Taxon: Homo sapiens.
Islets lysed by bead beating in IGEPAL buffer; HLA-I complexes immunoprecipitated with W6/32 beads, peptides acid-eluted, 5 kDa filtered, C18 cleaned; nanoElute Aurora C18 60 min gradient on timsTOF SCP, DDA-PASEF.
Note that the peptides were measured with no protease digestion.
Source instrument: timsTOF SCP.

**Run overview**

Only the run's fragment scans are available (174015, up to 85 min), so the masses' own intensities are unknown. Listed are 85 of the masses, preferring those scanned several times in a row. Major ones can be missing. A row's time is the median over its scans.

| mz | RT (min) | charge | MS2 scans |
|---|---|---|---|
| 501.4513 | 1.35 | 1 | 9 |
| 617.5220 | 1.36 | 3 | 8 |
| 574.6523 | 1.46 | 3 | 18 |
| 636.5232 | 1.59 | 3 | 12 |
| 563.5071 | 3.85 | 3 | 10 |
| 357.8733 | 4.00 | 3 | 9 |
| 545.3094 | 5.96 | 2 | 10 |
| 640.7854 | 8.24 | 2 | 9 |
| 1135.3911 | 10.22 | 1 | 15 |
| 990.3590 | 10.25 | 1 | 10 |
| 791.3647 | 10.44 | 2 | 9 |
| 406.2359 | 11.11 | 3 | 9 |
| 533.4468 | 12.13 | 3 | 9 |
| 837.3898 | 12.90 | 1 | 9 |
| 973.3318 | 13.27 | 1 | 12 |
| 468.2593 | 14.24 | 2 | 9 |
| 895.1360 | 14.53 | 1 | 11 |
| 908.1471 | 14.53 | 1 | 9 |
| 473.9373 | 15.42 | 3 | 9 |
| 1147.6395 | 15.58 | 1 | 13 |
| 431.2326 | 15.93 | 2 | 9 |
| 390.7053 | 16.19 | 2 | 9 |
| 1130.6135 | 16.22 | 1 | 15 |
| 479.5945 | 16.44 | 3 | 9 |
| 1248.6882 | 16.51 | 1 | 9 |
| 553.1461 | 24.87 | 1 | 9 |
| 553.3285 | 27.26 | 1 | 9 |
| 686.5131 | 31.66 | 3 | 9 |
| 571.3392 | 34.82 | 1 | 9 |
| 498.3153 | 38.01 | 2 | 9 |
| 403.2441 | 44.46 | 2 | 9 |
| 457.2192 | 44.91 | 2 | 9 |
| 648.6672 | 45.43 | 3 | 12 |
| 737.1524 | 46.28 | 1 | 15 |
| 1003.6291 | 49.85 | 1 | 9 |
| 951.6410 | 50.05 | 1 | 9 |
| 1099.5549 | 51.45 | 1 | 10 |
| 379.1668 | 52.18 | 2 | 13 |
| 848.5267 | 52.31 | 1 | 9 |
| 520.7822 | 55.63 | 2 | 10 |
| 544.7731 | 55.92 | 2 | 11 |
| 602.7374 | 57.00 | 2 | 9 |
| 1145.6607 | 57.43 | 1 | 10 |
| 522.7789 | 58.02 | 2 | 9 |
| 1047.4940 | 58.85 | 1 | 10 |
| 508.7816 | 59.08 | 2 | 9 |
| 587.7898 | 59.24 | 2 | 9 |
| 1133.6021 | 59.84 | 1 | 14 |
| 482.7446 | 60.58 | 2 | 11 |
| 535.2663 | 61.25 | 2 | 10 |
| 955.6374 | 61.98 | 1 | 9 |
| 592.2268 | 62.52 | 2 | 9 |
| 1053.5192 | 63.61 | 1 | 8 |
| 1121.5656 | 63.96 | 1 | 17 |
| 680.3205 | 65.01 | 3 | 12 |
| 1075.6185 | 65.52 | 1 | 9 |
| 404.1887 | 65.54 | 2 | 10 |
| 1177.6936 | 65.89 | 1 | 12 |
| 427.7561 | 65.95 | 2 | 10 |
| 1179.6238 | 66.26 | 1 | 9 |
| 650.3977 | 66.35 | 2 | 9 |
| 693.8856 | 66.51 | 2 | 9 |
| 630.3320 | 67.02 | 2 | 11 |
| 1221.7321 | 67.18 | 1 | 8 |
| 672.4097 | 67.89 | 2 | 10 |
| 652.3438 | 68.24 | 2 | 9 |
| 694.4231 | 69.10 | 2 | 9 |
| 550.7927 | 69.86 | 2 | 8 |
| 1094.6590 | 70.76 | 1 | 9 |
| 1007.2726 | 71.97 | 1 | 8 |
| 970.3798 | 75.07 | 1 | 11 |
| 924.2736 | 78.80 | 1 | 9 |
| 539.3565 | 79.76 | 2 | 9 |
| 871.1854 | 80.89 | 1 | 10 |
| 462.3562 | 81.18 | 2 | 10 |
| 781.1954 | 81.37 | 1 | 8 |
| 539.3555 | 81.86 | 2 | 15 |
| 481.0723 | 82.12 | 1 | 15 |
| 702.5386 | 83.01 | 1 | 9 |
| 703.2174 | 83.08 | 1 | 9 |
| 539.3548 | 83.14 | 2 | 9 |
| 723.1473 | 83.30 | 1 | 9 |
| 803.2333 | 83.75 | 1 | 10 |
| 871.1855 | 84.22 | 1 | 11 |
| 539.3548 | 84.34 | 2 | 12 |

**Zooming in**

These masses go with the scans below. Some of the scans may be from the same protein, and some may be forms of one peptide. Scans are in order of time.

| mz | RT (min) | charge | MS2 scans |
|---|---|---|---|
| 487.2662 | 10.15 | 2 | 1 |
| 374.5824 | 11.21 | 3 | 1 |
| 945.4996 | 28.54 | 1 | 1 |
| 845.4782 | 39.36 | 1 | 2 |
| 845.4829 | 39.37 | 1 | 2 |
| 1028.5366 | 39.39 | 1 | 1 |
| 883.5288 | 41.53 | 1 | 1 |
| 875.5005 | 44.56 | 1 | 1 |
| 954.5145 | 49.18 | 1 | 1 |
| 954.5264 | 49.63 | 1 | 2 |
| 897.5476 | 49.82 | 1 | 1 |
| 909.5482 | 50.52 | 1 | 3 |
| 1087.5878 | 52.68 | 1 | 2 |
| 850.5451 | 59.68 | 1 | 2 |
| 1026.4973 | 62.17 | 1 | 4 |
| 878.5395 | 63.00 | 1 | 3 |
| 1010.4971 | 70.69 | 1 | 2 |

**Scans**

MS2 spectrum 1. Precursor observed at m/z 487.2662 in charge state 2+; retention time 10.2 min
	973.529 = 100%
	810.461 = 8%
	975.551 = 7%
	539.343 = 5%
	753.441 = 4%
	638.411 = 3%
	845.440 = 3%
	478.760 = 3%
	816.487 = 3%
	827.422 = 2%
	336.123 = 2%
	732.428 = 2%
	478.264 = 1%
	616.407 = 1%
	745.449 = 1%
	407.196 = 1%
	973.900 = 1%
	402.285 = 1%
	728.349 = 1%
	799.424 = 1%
Potential peptides:
1) YGDVHRVK - almost certain
Labelled peaks: 973.53 is prec, 810.46 is y7, 539.34 is y4, 753.44 is y6, 638.41 is y5, 478.76 is prec-NH3(2+), 827.42 is b7, 336.12 is b3, 478.26 is prec-H2O(2+), 402.29 is y3, 728.35 is b6, 799.42 is a7

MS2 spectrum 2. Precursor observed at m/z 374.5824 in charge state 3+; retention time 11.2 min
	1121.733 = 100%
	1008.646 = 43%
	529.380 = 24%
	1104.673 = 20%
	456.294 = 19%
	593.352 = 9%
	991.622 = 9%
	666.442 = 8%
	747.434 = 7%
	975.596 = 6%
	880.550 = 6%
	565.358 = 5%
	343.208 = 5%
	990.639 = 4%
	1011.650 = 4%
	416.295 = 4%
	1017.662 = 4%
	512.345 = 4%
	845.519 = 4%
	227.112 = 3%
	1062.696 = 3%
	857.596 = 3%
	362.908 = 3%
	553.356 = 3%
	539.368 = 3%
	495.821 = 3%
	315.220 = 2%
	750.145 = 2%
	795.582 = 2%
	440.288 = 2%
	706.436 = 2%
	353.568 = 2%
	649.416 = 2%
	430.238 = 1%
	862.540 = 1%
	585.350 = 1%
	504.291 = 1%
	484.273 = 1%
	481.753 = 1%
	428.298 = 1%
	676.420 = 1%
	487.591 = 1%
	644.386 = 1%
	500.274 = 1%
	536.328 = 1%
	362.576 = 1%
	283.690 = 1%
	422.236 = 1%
Potential peptides:
1) SRVLHLRKI - less likely
2) SRVIHIRKL - less likely
3) SRVLHIRKL - less likely
Mass alone cannot separate the I and L versions.
Labelled peaks (best match): 1121.73 is prec, 529.38 is y4, 456.29 is b4, 593.35 is b5, 666.44 is y5, 565.36 is a5, 343.21 is b3, 990.64 is b8, 416.30 is y3, 1017.66 is y8-NH3, 845.52 is b7-NH3, 227.11 is b2-NH3, 495.82 is b8(2+), 706.44 is b6, 649.42 is y5-NH3, 862.54 is b7, 428.30 is a4

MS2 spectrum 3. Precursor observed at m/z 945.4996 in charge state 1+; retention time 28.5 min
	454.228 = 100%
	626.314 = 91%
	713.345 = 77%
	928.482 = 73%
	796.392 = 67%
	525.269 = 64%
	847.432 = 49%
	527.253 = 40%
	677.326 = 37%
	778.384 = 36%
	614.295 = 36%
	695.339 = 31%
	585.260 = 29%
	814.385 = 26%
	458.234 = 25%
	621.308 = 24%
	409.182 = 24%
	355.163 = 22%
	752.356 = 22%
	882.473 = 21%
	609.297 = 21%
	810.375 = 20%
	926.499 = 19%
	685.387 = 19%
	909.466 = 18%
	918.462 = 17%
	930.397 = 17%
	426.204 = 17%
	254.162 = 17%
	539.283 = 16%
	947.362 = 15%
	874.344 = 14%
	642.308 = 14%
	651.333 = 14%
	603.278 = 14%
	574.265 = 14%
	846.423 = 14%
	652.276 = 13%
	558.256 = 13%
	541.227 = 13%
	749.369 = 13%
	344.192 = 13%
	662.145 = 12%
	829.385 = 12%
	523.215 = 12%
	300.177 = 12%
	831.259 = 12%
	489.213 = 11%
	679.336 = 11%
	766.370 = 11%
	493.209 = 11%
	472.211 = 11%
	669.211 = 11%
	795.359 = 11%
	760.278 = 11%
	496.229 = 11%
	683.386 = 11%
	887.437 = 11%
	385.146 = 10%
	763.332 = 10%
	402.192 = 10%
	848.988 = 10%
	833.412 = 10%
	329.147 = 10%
Potential peptides:
1) VPQEATSTL - almost certain
Labelled peaks: 454.23 is b4, 626.31 is b6, 713.35 is b7, 796.39 is b8-H2O, 525.27 is b5, 527.25 is internal PQEAT, 695.34 is b7-H2O, 814.39 is b8, 621.31 is y6, 355.16 is internal PQE, 609.30 is b6-NH3, 426.20 is internal PQEA, 846.42 is y8, 749.37 is y7, 829.39 is y8-NH3, 329.15 is internal QEA

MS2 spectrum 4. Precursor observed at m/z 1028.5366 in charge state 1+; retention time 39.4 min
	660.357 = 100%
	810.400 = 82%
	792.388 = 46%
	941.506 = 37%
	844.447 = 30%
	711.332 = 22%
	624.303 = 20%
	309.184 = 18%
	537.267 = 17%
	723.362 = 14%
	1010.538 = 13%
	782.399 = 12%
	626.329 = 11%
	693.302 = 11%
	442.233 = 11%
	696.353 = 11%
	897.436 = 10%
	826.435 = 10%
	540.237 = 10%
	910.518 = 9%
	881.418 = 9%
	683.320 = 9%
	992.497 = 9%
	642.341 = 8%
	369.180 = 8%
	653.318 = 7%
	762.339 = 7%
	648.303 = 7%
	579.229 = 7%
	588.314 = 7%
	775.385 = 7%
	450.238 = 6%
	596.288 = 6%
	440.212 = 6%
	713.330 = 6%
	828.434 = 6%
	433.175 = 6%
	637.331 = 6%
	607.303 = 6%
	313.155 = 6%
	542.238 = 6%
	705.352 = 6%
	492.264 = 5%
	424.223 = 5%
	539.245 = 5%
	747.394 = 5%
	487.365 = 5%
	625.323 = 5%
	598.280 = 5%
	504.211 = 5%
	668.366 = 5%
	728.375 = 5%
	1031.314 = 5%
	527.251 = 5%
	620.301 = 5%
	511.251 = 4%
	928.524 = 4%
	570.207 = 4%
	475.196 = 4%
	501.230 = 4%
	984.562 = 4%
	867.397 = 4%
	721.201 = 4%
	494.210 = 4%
Potential peptides:
1) SPPSPASSVSL - almost certain
Labelled peaks: 660.36 is y7, 810.40 is b9, 792.39 is b9-H2O, 941.51 is y10, 844.45 is y9, 711.33 is b8, 624.30 is b7, 537.27 is b6, 1010.54 is prec-H2O, 782.40 is a9, 442.23 is internal PASSV, 897.44 is b10, 826.44 is y9-H2O, 642.34 is y7-H2O, 369.18 is b4, 450.24 is internal PPSPA, 440.21 is internal PSPAS, 492.26 is y5, 747.39 is y8, 527.25 is internal PSPASS

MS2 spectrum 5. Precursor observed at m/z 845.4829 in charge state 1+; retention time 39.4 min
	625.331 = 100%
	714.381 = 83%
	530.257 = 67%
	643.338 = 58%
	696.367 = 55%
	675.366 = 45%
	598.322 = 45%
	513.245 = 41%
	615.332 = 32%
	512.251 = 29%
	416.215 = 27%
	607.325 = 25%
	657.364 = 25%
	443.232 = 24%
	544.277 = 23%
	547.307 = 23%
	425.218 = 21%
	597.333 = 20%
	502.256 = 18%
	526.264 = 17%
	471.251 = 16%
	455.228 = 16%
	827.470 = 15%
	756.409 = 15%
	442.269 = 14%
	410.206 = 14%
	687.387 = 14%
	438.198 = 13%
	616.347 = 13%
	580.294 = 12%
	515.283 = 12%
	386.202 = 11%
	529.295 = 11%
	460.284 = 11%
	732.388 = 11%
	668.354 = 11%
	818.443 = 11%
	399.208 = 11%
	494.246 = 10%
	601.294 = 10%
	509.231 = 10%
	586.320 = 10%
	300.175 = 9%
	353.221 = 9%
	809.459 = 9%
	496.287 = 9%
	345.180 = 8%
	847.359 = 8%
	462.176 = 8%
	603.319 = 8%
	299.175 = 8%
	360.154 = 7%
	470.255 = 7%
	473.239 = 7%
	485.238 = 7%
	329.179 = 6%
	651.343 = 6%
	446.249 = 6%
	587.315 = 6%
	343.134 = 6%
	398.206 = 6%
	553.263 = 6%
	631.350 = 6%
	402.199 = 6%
Potential peptides:
1) AVQSGSLAL - almost certain
Labelled peaks: 625.33 is b7-H2O, 714.38 is b8, 530.26 is b6, 643.34 is b7, 696.37 is b8-H2O, 675.37 is y7, 512.25 is b6-H2O, 657.36 is y7-H2O, 443.23 is b5, 547.31 is y6, 425.22 is b5-H2O, 502.26 is a6, 827.47 is prec-H2O, 756.41 is y8-H2O, 442.27 is y5-H2O, 386.20 is b4, 529.30 is y6-H2O, 460.28 is y5, 345.18 is internal SGSL, 299.18 is b3, 360.15 is internal QSGS, 329.18 is internal GSLA

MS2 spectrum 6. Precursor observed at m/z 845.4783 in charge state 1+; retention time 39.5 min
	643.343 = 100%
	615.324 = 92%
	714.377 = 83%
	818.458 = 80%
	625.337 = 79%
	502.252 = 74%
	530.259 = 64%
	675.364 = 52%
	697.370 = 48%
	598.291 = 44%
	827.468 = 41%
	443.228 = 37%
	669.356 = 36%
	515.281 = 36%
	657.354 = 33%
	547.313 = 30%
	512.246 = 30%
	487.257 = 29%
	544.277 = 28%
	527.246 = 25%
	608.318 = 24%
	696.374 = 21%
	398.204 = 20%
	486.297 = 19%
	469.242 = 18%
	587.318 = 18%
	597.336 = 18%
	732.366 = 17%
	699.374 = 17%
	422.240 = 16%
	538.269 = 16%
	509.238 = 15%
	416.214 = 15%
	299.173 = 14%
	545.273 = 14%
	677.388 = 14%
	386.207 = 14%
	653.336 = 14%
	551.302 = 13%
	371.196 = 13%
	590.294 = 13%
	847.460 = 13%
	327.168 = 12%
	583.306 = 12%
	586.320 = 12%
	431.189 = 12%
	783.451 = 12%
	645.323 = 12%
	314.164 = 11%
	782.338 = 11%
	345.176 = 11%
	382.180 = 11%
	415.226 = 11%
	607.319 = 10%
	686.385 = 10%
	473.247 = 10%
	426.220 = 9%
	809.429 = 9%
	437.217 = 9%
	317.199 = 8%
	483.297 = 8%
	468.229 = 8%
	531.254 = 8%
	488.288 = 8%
Same precursor as scan 5 and at about the same time. The peaks in common include scan 5's b3, b4, b5, b6, b7, b8, y6 and y7.
Potential peptides:
1) AVQSGSLAL - almost certain
Labelled peaks: 643.34 is b7, 714.38 is b8, 625.34 is b7-H2O, 530.26 is b6, 675.36 is y7, 827.47 is prec-H2O, 443.23 is b5, 657.35 is y7-H2O, 547.31 is y6, 512.25 is b6-H2O, 696.37 is b8-H2O, 299.17 is b3, 386.21 is b4, 345.18 is internal SGSL, 415.23 is a5, 686.39 is a8, 531.25 is b6 iso1

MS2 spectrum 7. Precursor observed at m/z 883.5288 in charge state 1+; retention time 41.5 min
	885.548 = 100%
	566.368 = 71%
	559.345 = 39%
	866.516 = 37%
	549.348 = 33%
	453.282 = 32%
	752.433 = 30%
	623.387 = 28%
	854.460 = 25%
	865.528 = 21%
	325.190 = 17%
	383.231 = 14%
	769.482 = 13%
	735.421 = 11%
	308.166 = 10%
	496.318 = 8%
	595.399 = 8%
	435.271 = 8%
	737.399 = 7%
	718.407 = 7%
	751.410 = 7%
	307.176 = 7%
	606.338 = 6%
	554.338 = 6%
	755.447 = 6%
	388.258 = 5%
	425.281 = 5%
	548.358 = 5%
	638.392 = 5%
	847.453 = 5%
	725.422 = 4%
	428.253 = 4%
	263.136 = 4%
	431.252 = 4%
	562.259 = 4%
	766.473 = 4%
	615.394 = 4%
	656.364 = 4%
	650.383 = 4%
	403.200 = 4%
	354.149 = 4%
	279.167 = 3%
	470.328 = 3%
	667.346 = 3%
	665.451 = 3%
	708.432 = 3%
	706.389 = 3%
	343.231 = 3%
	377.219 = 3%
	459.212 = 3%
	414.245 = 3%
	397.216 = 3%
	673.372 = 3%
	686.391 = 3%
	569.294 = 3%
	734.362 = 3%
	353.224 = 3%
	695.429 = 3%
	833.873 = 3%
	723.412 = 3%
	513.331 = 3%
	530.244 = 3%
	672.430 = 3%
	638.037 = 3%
Potential peptides:
1) NPLKLGEL - almost certain
Labelled peaks: 566.37 is b5, 559.35 is y5, 549.35 is b5-NH3, 453.28 is b4, 752.43 is b7, 623.39 is b6, 325.19 is b3, 769.48 is y7, 595.40 is a6, 435.27 is b4-H2O, 425.28 is a4, 548.36 is b5-H2O, 638.39 is internal PLKLGE, 428.25 is internal KLGE, 431.25 is y4, 672.43 is y6

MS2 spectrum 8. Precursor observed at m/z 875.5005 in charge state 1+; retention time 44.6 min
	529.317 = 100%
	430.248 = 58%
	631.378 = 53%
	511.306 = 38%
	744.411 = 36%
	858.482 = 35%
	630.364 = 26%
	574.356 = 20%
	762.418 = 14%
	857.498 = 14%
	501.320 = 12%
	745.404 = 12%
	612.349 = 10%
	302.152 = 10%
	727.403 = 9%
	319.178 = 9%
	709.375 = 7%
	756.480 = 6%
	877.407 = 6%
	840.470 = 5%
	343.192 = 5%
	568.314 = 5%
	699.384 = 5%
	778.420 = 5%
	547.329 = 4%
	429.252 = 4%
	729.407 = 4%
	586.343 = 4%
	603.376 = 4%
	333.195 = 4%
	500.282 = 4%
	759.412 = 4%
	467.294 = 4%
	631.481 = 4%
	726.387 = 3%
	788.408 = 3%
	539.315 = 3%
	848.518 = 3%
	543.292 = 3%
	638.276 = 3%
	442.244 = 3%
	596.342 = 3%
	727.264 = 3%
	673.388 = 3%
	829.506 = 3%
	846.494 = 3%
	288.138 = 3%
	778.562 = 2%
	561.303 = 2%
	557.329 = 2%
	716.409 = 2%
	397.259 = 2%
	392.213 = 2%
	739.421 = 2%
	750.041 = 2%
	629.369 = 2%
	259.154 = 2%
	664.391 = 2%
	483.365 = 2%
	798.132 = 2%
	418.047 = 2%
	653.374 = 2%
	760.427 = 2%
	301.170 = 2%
Potential peptides:
1) PFGKVTNL - about even
2) PFGKVTNI - about even
Mass alone cannot separate the I and L versions.
Labelled peaks (best match): 529.32 is b5, 430.25 is b4, 631.38 is y6, 511.31 is b5-H2O, 744.41 is b7, 858.48 is prec-NH3, 630.36 is b6, 574.36 is y5, 857.50 is prec-H2O, 501.32 is a5, 745.40 is b7 iso1, 612.35 is b6-H2O, 302.15 is b3, 333.20 is internal FGK, 726.39 is b7-H2O, 557.33 is y5-NH3, 716.41 is a7, 760.43 is y7-H2O

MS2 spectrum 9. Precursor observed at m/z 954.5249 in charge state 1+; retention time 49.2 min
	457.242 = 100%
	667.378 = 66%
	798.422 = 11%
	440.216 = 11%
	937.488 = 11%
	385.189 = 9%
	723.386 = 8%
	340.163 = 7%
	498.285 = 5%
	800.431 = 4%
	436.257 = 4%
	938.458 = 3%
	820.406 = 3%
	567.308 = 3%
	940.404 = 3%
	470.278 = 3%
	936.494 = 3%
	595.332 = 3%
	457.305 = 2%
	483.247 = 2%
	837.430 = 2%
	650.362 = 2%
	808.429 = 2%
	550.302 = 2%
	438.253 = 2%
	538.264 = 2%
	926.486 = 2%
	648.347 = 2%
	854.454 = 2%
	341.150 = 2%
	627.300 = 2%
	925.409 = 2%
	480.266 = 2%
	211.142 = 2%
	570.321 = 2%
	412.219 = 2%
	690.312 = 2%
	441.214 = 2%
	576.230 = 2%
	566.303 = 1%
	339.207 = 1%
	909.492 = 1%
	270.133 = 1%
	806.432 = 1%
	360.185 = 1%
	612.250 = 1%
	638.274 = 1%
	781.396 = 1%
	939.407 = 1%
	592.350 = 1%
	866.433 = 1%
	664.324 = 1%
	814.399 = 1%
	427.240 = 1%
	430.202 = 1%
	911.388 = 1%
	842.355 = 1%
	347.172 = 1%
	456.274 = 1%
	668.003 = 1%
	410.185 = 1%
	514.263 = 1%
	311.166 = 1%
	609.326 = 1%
Potential peptides:
1) GVMPLPQNV - almost certain
Labelled peaks: 457.24 is y4, 667.38 is y6, 798.42 is y7, 440.22 is y4-NH3, 937.49 is prec-NH3, 385.19 is b4, 723.39 is b7, 340.16 is internal PQN, 498.29 is b5, 436.26 is internal PLPQ, 820.41 is b8-NH3, 470.28 is a5, 936.49 is prec-H2O, 595.33 is b6, 837.43 is b8, 650.36 is y6-NH3, 550.30 is internal PLPQN, 480.27 is b5-H2O, 211.14 is internal PL, 570.32 is y5, 441.21 is y4-NH3 iso1, 339.21 is internal LPQ, 360.19 is y3, 781.40 is y7-NH3

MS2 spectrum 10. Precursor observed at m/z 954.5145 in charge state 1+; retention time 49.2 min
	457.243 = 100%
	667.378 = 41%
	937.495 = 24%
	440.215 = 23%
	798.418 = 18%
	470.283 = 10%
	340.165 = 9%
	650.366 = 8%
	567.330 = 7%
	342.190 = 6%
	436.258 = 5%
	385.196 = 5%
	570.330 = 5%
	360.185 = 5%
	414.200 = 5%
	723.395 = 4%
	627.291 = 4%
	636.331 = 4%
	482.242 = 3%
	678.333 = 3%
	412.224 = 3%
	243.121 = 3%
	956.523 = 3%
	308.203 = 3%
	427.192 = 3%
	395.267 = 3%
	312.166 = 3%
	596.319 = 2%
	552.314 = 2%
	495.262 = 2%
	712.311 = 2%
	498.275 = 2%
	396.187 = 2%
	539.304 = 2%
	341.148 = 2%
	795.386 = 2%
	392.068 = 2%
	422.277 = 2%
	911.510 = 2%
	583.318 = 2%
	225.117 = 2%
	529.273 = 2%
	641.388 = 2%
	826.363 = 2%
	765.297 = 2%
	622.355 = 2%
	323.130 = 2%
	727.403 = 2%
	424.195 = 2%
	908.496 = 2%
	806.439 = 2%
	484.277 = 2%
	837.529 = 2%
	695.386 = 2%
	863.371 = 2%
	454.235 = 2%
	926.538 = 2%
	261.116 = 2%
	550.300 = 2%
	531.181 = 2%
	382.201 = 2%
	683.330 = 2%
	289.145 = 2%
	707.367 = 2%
The same precursor as scan 9 and at about the same time. The peaks in common include that scan's b4, b5, b7, y3, y4, y5, y6 and y7.
Potential peptides:
1) GVMPLPQNV - almost certain
Labelled peaks: 457.24 is y4, 667.38 is y6, 937.50 is prec-NH3, 440.22 is y4-NH3, 798.42 is y7, 470.28 is a5, 340.17 is internal PQN, 650.37 is y6-NH3, 342.19 is internal MPL, 436.26 is internal PLPQ, 385.20 is b4, 570.33 is y5, 360.19 is y3, 723.40 is b7, 308.20 is internal PLP, 498.28 is b5, 695.39 is a7, 550.30 is internal PLPQN

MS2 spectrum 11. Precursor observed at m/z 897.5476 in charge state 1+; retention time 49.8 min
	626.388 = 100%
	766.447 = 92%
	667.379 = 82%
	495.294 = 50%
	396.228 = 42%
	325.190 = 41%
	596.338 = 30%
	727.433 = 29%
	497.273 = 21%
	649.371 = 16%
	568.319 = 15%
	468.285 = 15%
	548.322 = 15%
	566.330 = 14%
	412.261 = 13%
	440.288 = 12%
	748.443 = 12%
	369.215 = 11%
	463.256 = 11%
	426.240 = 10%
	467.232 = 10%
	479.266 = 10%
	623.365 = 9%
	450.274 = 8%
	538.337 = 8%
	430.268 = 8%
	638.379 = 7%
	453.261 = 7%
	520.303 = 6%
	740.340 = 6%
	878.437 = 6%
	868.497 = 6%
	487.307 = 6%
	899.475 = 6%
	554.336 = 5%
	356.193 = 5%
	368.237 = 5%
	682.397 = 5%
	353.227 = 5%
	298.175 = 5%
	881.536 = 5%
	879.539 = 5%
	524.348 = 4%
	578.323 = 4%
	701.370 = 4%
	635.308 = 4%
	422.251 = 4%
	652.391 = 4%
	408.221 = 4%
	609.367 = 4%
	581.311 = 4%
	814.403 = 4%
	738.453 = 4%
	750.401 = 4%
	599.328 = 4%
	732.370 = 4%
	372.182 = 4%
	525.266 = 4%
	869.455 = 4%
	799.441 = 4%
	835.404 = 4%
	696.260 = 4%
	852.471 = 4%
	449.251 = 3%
Potential peptides:
1) AVTPVQAVI - almost certain
Labelled peaks: 626.39 is y6, 766.45 is b8, 667.38 is b7, 495.29 is internal PVQAV, 396.23 is internal PVQA, 325.19 is internal PVQ, 596.34 is b6, 727.43 is y7, 649.37 is b7-H2O, 468.29 is b5, 412.26 is y4-H2O, 440.29 is a5, 748.44 is b8-H2O, 369.22 is b4, 426.24 is internal TPVQ, 450.27 is b5-H2O, 430.27 is y4, 298.18 is internal VTP, 879.54 is prec-H2O, 578.32 is b6-H2O, 609.37 is y6-NH3, 738.45 is a8

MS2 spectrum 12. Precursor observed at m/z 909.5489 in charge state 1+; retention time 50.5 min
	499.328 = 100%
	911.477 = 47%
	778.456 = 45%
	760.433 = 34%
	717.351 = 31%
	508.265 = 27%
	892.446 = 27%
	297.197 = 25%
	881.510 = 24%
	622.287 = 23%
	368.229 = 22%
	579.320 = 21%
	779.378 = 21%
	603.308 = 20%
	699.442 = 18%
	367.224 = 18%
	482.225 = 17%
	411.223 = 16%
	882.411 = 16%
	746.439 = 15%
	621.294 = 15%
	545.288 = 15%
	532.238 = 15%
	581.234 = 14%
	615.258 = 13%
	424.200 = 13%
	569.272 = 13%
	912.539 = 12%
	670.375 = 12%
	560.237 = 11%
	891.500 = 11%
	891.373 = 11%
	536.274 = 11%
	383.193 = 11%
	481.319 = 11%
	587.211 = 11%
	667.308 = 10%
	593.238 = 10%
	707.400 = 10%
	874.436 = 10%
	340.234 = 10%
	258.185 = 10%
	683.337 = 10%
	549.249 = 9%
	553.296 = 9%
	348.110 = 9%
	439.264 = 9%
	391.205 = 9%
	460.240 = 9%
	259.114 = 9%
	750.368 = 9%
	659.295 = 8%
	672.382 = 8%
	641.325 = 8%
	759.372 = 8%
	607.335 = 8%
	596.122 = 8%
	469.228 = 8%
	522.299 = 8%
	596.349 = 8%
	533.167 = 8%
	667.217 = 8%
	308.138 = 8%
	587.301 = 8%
Potential peptides:
1) (-17.03)-QVSLPAKAL - almost certain
Labelled peaks: 499.33 is y5, 778.46 is b8, 760.43 is b8-H2O, 508.27 is b5, 297.20 is internal PAK, 368.23 is internal PAKA, 579.32 is b6, 699.44 is y7, 411.22 is b4, 891.50 is prec-H2O, 707.40 is b7

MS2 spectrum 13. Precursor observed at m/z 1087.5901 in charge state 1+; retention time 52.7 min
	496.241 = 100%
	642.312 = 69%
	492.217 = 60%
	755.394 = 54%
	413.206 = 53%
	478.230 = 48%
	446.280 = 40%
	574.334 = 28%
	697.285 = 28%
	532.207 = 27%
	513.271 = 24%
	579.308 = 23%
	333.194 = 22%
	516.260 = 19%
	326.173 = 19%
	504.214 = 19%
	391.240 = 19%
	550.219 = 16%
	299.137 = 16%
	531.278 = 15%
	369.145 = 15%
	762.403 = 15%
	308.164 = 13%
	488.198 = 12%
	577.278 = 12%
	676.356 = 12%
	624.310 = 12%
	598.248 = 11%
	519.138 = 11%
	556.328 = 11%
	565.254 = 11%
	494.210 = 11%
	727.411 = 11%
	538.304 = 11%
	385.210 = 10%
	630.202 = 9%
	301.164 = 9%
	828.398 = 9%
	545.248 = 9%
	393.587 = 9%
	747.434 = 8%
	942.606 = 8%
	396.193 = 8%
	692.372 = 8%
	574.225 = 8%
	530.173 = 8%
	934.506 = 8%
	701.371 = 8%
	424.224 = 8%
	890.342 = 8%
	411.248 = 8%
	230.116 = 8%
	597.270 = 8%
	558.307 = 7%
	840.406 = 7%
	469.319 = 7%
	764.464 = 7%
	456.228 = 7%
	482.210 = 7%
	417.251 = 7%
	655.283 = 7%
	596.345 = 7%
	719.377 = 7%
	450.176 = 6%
Potential peptides:
1) (-17.03)-QTLSTQLWK - almost certain
Labelled peaks: 496.24 is b5-H2O, 642.31 is b6, 755.39 is b7, 413.21 is b4, 446.28 is y3, 574.33 is y4, 333.19 is y2, 326.17 is b3, 624.31 is b6-H2O, 556.33 is y4-H2O, 727.41 is a7, 385.21 is a4

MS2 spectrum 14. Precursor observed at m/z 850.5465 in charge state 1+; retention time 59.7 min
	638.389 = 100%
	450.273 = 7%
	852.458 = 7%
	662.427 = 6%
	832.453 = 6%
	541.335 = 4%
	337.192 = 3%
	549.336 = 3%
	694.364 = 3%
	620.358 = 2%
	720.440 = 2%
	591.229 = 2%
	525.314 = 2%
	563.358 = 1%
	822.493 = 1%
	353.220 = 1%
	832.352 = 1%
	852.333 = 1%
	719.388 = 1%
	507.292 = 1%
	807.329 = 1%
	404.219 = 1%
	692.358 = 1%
Potential peptides:
1) LVPPAALGL - highly likely
Labelled peaks: 638.39 is y7, 450.27 is internal PPAAL, 662.43 is b7, 541.34 is y6, 337.19 is internal PPAA, 549.34 is b6, 353.22 is internal PAAL, 507.29 is internal PPAALG

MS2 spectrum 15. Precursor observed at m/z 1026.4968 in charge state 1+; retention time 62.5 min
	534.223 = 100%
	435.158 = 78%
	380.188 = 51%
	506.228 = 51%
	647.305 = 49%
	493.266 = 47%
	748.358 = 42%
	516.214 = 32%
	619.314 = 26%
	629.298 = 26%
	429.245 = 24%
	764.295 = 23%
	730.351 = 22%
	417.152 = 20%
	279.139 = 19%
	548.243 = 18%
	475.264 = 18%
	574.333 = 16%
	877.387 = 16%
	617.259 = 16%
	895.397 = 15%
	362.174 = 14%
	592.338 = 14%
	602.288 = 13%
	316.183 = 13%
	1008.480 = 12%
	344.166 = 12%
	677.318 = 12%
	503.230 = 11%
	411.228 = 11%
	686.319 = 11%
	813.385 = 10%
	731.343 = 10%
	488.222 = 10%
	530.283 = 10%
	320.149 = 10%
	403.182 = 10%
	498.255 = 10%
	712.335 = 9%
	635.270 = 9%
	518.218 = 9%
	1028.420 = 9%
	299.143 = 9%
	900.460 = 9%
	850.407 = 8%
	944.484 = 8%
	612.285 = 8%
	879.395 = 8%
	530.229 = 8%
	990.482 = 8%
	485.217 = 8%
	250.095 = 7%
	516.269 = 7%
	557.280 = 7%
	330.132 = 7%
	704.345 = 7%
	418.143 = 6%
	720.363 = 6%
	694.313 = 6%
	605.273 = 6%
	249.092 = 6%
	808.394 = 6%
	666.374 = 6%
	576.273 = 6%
Potential peptides:
1) SMTDVLTM(+15.99)L - almost certain
Labelled peaks: 534.22 is b5, 435.16 is b4, 380.19 is y3, 506.23 is a5, 647.31 is b6, 493.27 is y4, 748.36 is b7, 516.21 is b5-H2O, 619.31 is a6, 629.30 is b6-H2O, 730.35 is b7-H2O, 417.15 is b4-H2O, 279.14 is y2, 475.26 is y4-H2O, 574.33 is y5-H2O, 877.39 is b8-H2O, 895.40 is b8, 362.17 is y3-H2O, 592.34 is y5, 316.18 is y3-CH4SO, 1008.48 is prec-H2O, 731.34 is b7-H2O iso1, 720.36 is a7, 249.09 is internal TM(+15.99), 808.39 is y7

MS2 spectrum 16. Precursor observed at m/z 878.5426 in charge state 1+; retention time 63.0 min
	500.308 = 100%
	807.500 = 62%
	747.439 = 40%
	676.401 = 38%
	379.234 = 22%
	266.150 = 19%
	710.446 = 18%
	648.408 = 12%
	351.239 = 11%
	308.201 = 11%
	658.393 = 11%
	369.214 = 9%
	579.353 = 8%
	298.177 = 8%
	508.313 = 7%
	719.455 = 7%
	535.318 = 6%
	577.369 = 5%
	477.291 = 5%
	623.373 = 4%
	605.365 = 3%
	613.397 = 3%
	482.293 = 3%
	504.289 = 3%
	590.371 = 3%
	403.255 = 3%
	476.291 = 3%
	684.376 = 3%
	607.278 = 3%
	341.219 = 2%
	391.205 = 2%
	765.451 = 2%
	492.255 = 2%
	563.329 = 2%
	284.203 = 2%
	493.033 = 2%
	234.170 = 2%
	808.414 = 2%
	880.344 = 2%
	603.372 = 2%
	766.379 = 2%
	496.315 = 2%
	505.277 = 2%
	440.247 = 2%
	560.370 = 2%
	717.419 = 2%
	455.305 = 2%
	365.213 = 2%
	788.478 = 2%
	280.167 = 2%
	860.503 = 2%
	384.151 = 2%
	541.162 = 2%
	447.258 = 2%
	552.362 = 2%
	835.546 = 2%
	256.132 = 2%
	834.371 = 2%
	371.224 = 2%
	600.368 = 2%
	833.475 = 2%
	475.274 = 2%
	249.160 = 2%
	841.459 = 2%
Potential peptides:
1) APPLPSLAL - almost certain
Labelled peaks: 500.31 is y5, 807.50 is y8, 747.44 is b8, 676.40 is b7, 379.23 is b4, 266.15 is b3, 710.45 is y7, 648.41 is a7, 351.24 is a4, 308.20 is internal PPL, 658.39 is b7-H2O, 369.21 is internal PSLA, 579.35 is internal PLPSLA, 298.18 is internal LPS, 508.31 is internal PLPSL, 719.46 is a8, 605.37 is internal PPLPSL, 613.40 is y6, 482.29 is y5-H2O, 403.26 is y4, 476.29 is b5, 280.17 is internal LPS-H2O

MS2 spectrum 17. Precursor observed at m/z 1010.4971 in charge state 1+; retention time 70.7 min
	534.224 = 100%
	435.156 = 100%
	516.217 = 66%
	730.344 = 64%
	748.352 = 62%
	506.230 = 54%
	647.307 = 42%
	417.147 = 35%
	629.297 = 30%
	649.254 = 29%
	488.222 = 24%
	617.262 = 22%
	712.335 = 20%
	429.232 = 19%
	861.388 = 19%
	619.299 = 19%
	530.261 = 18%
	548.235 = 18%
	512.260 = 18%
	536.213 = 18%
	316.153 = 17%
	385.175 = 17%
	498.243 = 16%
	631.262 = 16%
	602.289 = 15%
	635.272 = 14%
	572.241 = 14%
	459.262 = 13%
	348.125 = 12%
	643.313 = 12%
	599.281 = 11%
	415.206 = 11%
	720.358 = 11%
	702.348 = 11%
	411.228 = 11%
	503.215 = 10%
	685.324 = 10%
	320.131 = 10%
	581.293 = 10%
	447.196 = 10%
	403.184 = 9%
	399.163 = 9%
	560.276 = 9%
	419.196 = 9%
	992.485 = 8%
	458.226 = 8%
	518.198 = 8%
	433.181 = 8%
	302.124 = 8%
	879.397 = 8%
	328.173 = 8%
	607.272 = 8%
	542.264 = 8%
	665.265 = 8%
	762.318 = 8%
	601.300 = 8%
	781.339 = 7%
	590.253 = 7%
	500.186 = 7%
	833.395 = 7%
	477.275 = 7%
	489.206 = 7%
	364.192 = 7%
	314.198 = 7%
Against scan 15, the neutral mass is about 16.00 Da lighter. Shared peaks include scan 15's b4, b5, b6 and b7. Moved by the same mass: that scan's b8 to 879.40, y3 to 364.19, y4 to 477.28.
Potential peptides:
1) SMTDVLTML - almost certain
Labelled peaks: 534.22 is b5, 435.16 is b4, 516.22 is b5-H2O, 730.34 is b7-H2O, 748.35 is b7, 506.23 is a5, 647.31 is b6, 417.15 is b4-H2O, 629.30 is b6-H2O, 429.23 is internal TDVL, 861.39 is b8-H2O, 316.15 is internal TDV, 459.26 is y4-H2O, 348.13 is internal MTD, 720.36 is a7, 320.13 is b3, 447.20 is internal MTDV, 992.49 is prec-H2O, 879.40 is b8, 477.28 is y4, 364.19 is y3

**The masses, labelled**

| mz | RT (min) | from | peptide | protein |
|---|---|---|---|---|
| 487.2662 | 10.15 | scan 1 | YGDVHRVK | PTBP3 |
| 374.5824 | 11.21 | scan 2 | SRVLHLRKI (I or L uncertain) | PTBP3 (or a close relative) |
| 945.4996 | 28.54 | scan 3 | VPQEATSTL | KIAA1217 |
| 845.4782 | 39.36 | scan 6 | AVQSGSLAL | PTBP3 |
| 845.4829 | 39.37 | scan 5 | AVQSGSLAL | PTBP3 |
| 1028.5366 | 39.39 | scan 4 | SPPSPASSVSL | KIAA1217 |
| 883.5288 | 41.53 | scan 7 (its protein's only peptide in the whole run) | NPLKLGEL | PUS7 (rests on one peptide) |
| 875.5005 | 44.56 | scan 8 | PFGKVTNL (I or L uncertain) | PTBP3 (or a close relative) |
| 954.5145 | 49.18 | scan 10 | GVMPLPQNV | SMAP1 |
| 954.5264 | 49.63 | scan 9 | GVMPLPQNV | SMAP1 |
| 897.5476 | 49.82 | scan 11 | AVTPVQAVI | ANAPC2 |
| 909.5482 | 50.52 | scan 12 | (-17.03)-QVSLPAKAL | RGS3 |
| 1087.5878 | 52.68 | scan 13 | (-17.03)-QTLSTQLWK | SMAP1 |
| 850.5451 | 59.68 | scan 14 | LVPPAALGL | ANAPC2 |
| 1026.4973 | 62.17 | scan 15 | SMTDVLTM(+15.99)L | KIAA1217 |
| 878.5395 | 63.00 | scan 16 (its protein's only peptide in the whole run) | APPLPSLAL | AKAP1 (rests on one peptide) |
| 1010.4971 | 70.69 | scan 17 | SMTDVLTML | KIAA1217 |

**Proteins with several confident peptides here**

- Scans 1, 2, 5, 6 and 8: 4 peptides of Polypyrimidine tract-binding protein 3 (PTBP3, O95758). These scans cover residues 58-66, 81-88, 156-164 and 382-389 of its 552 residues. 2 of the peptides could also come from a close relative.
- Scans 3, 4, 15 and 17: 3 peptides of Sickle tail protein homolog (KIAA1217, Q5T5P2). These scans cover residues 809-817, 919-927 and 1896-1906 of its 1943 residues.
- Scans 9, 10 and 13: 2 peptides of Stromal membrane-associated protein 1 (SMAP1, Q8IYB5). These scans cover residues 383-391 and 459-467 of its 467 residues.
- Scans 11 and 14: 2 peptides of Anaphase-promoting complex subunit 2 (ANAPC2, Q9UJX6). These scans cover residues 31-39 and 658-666 of its 822 residues.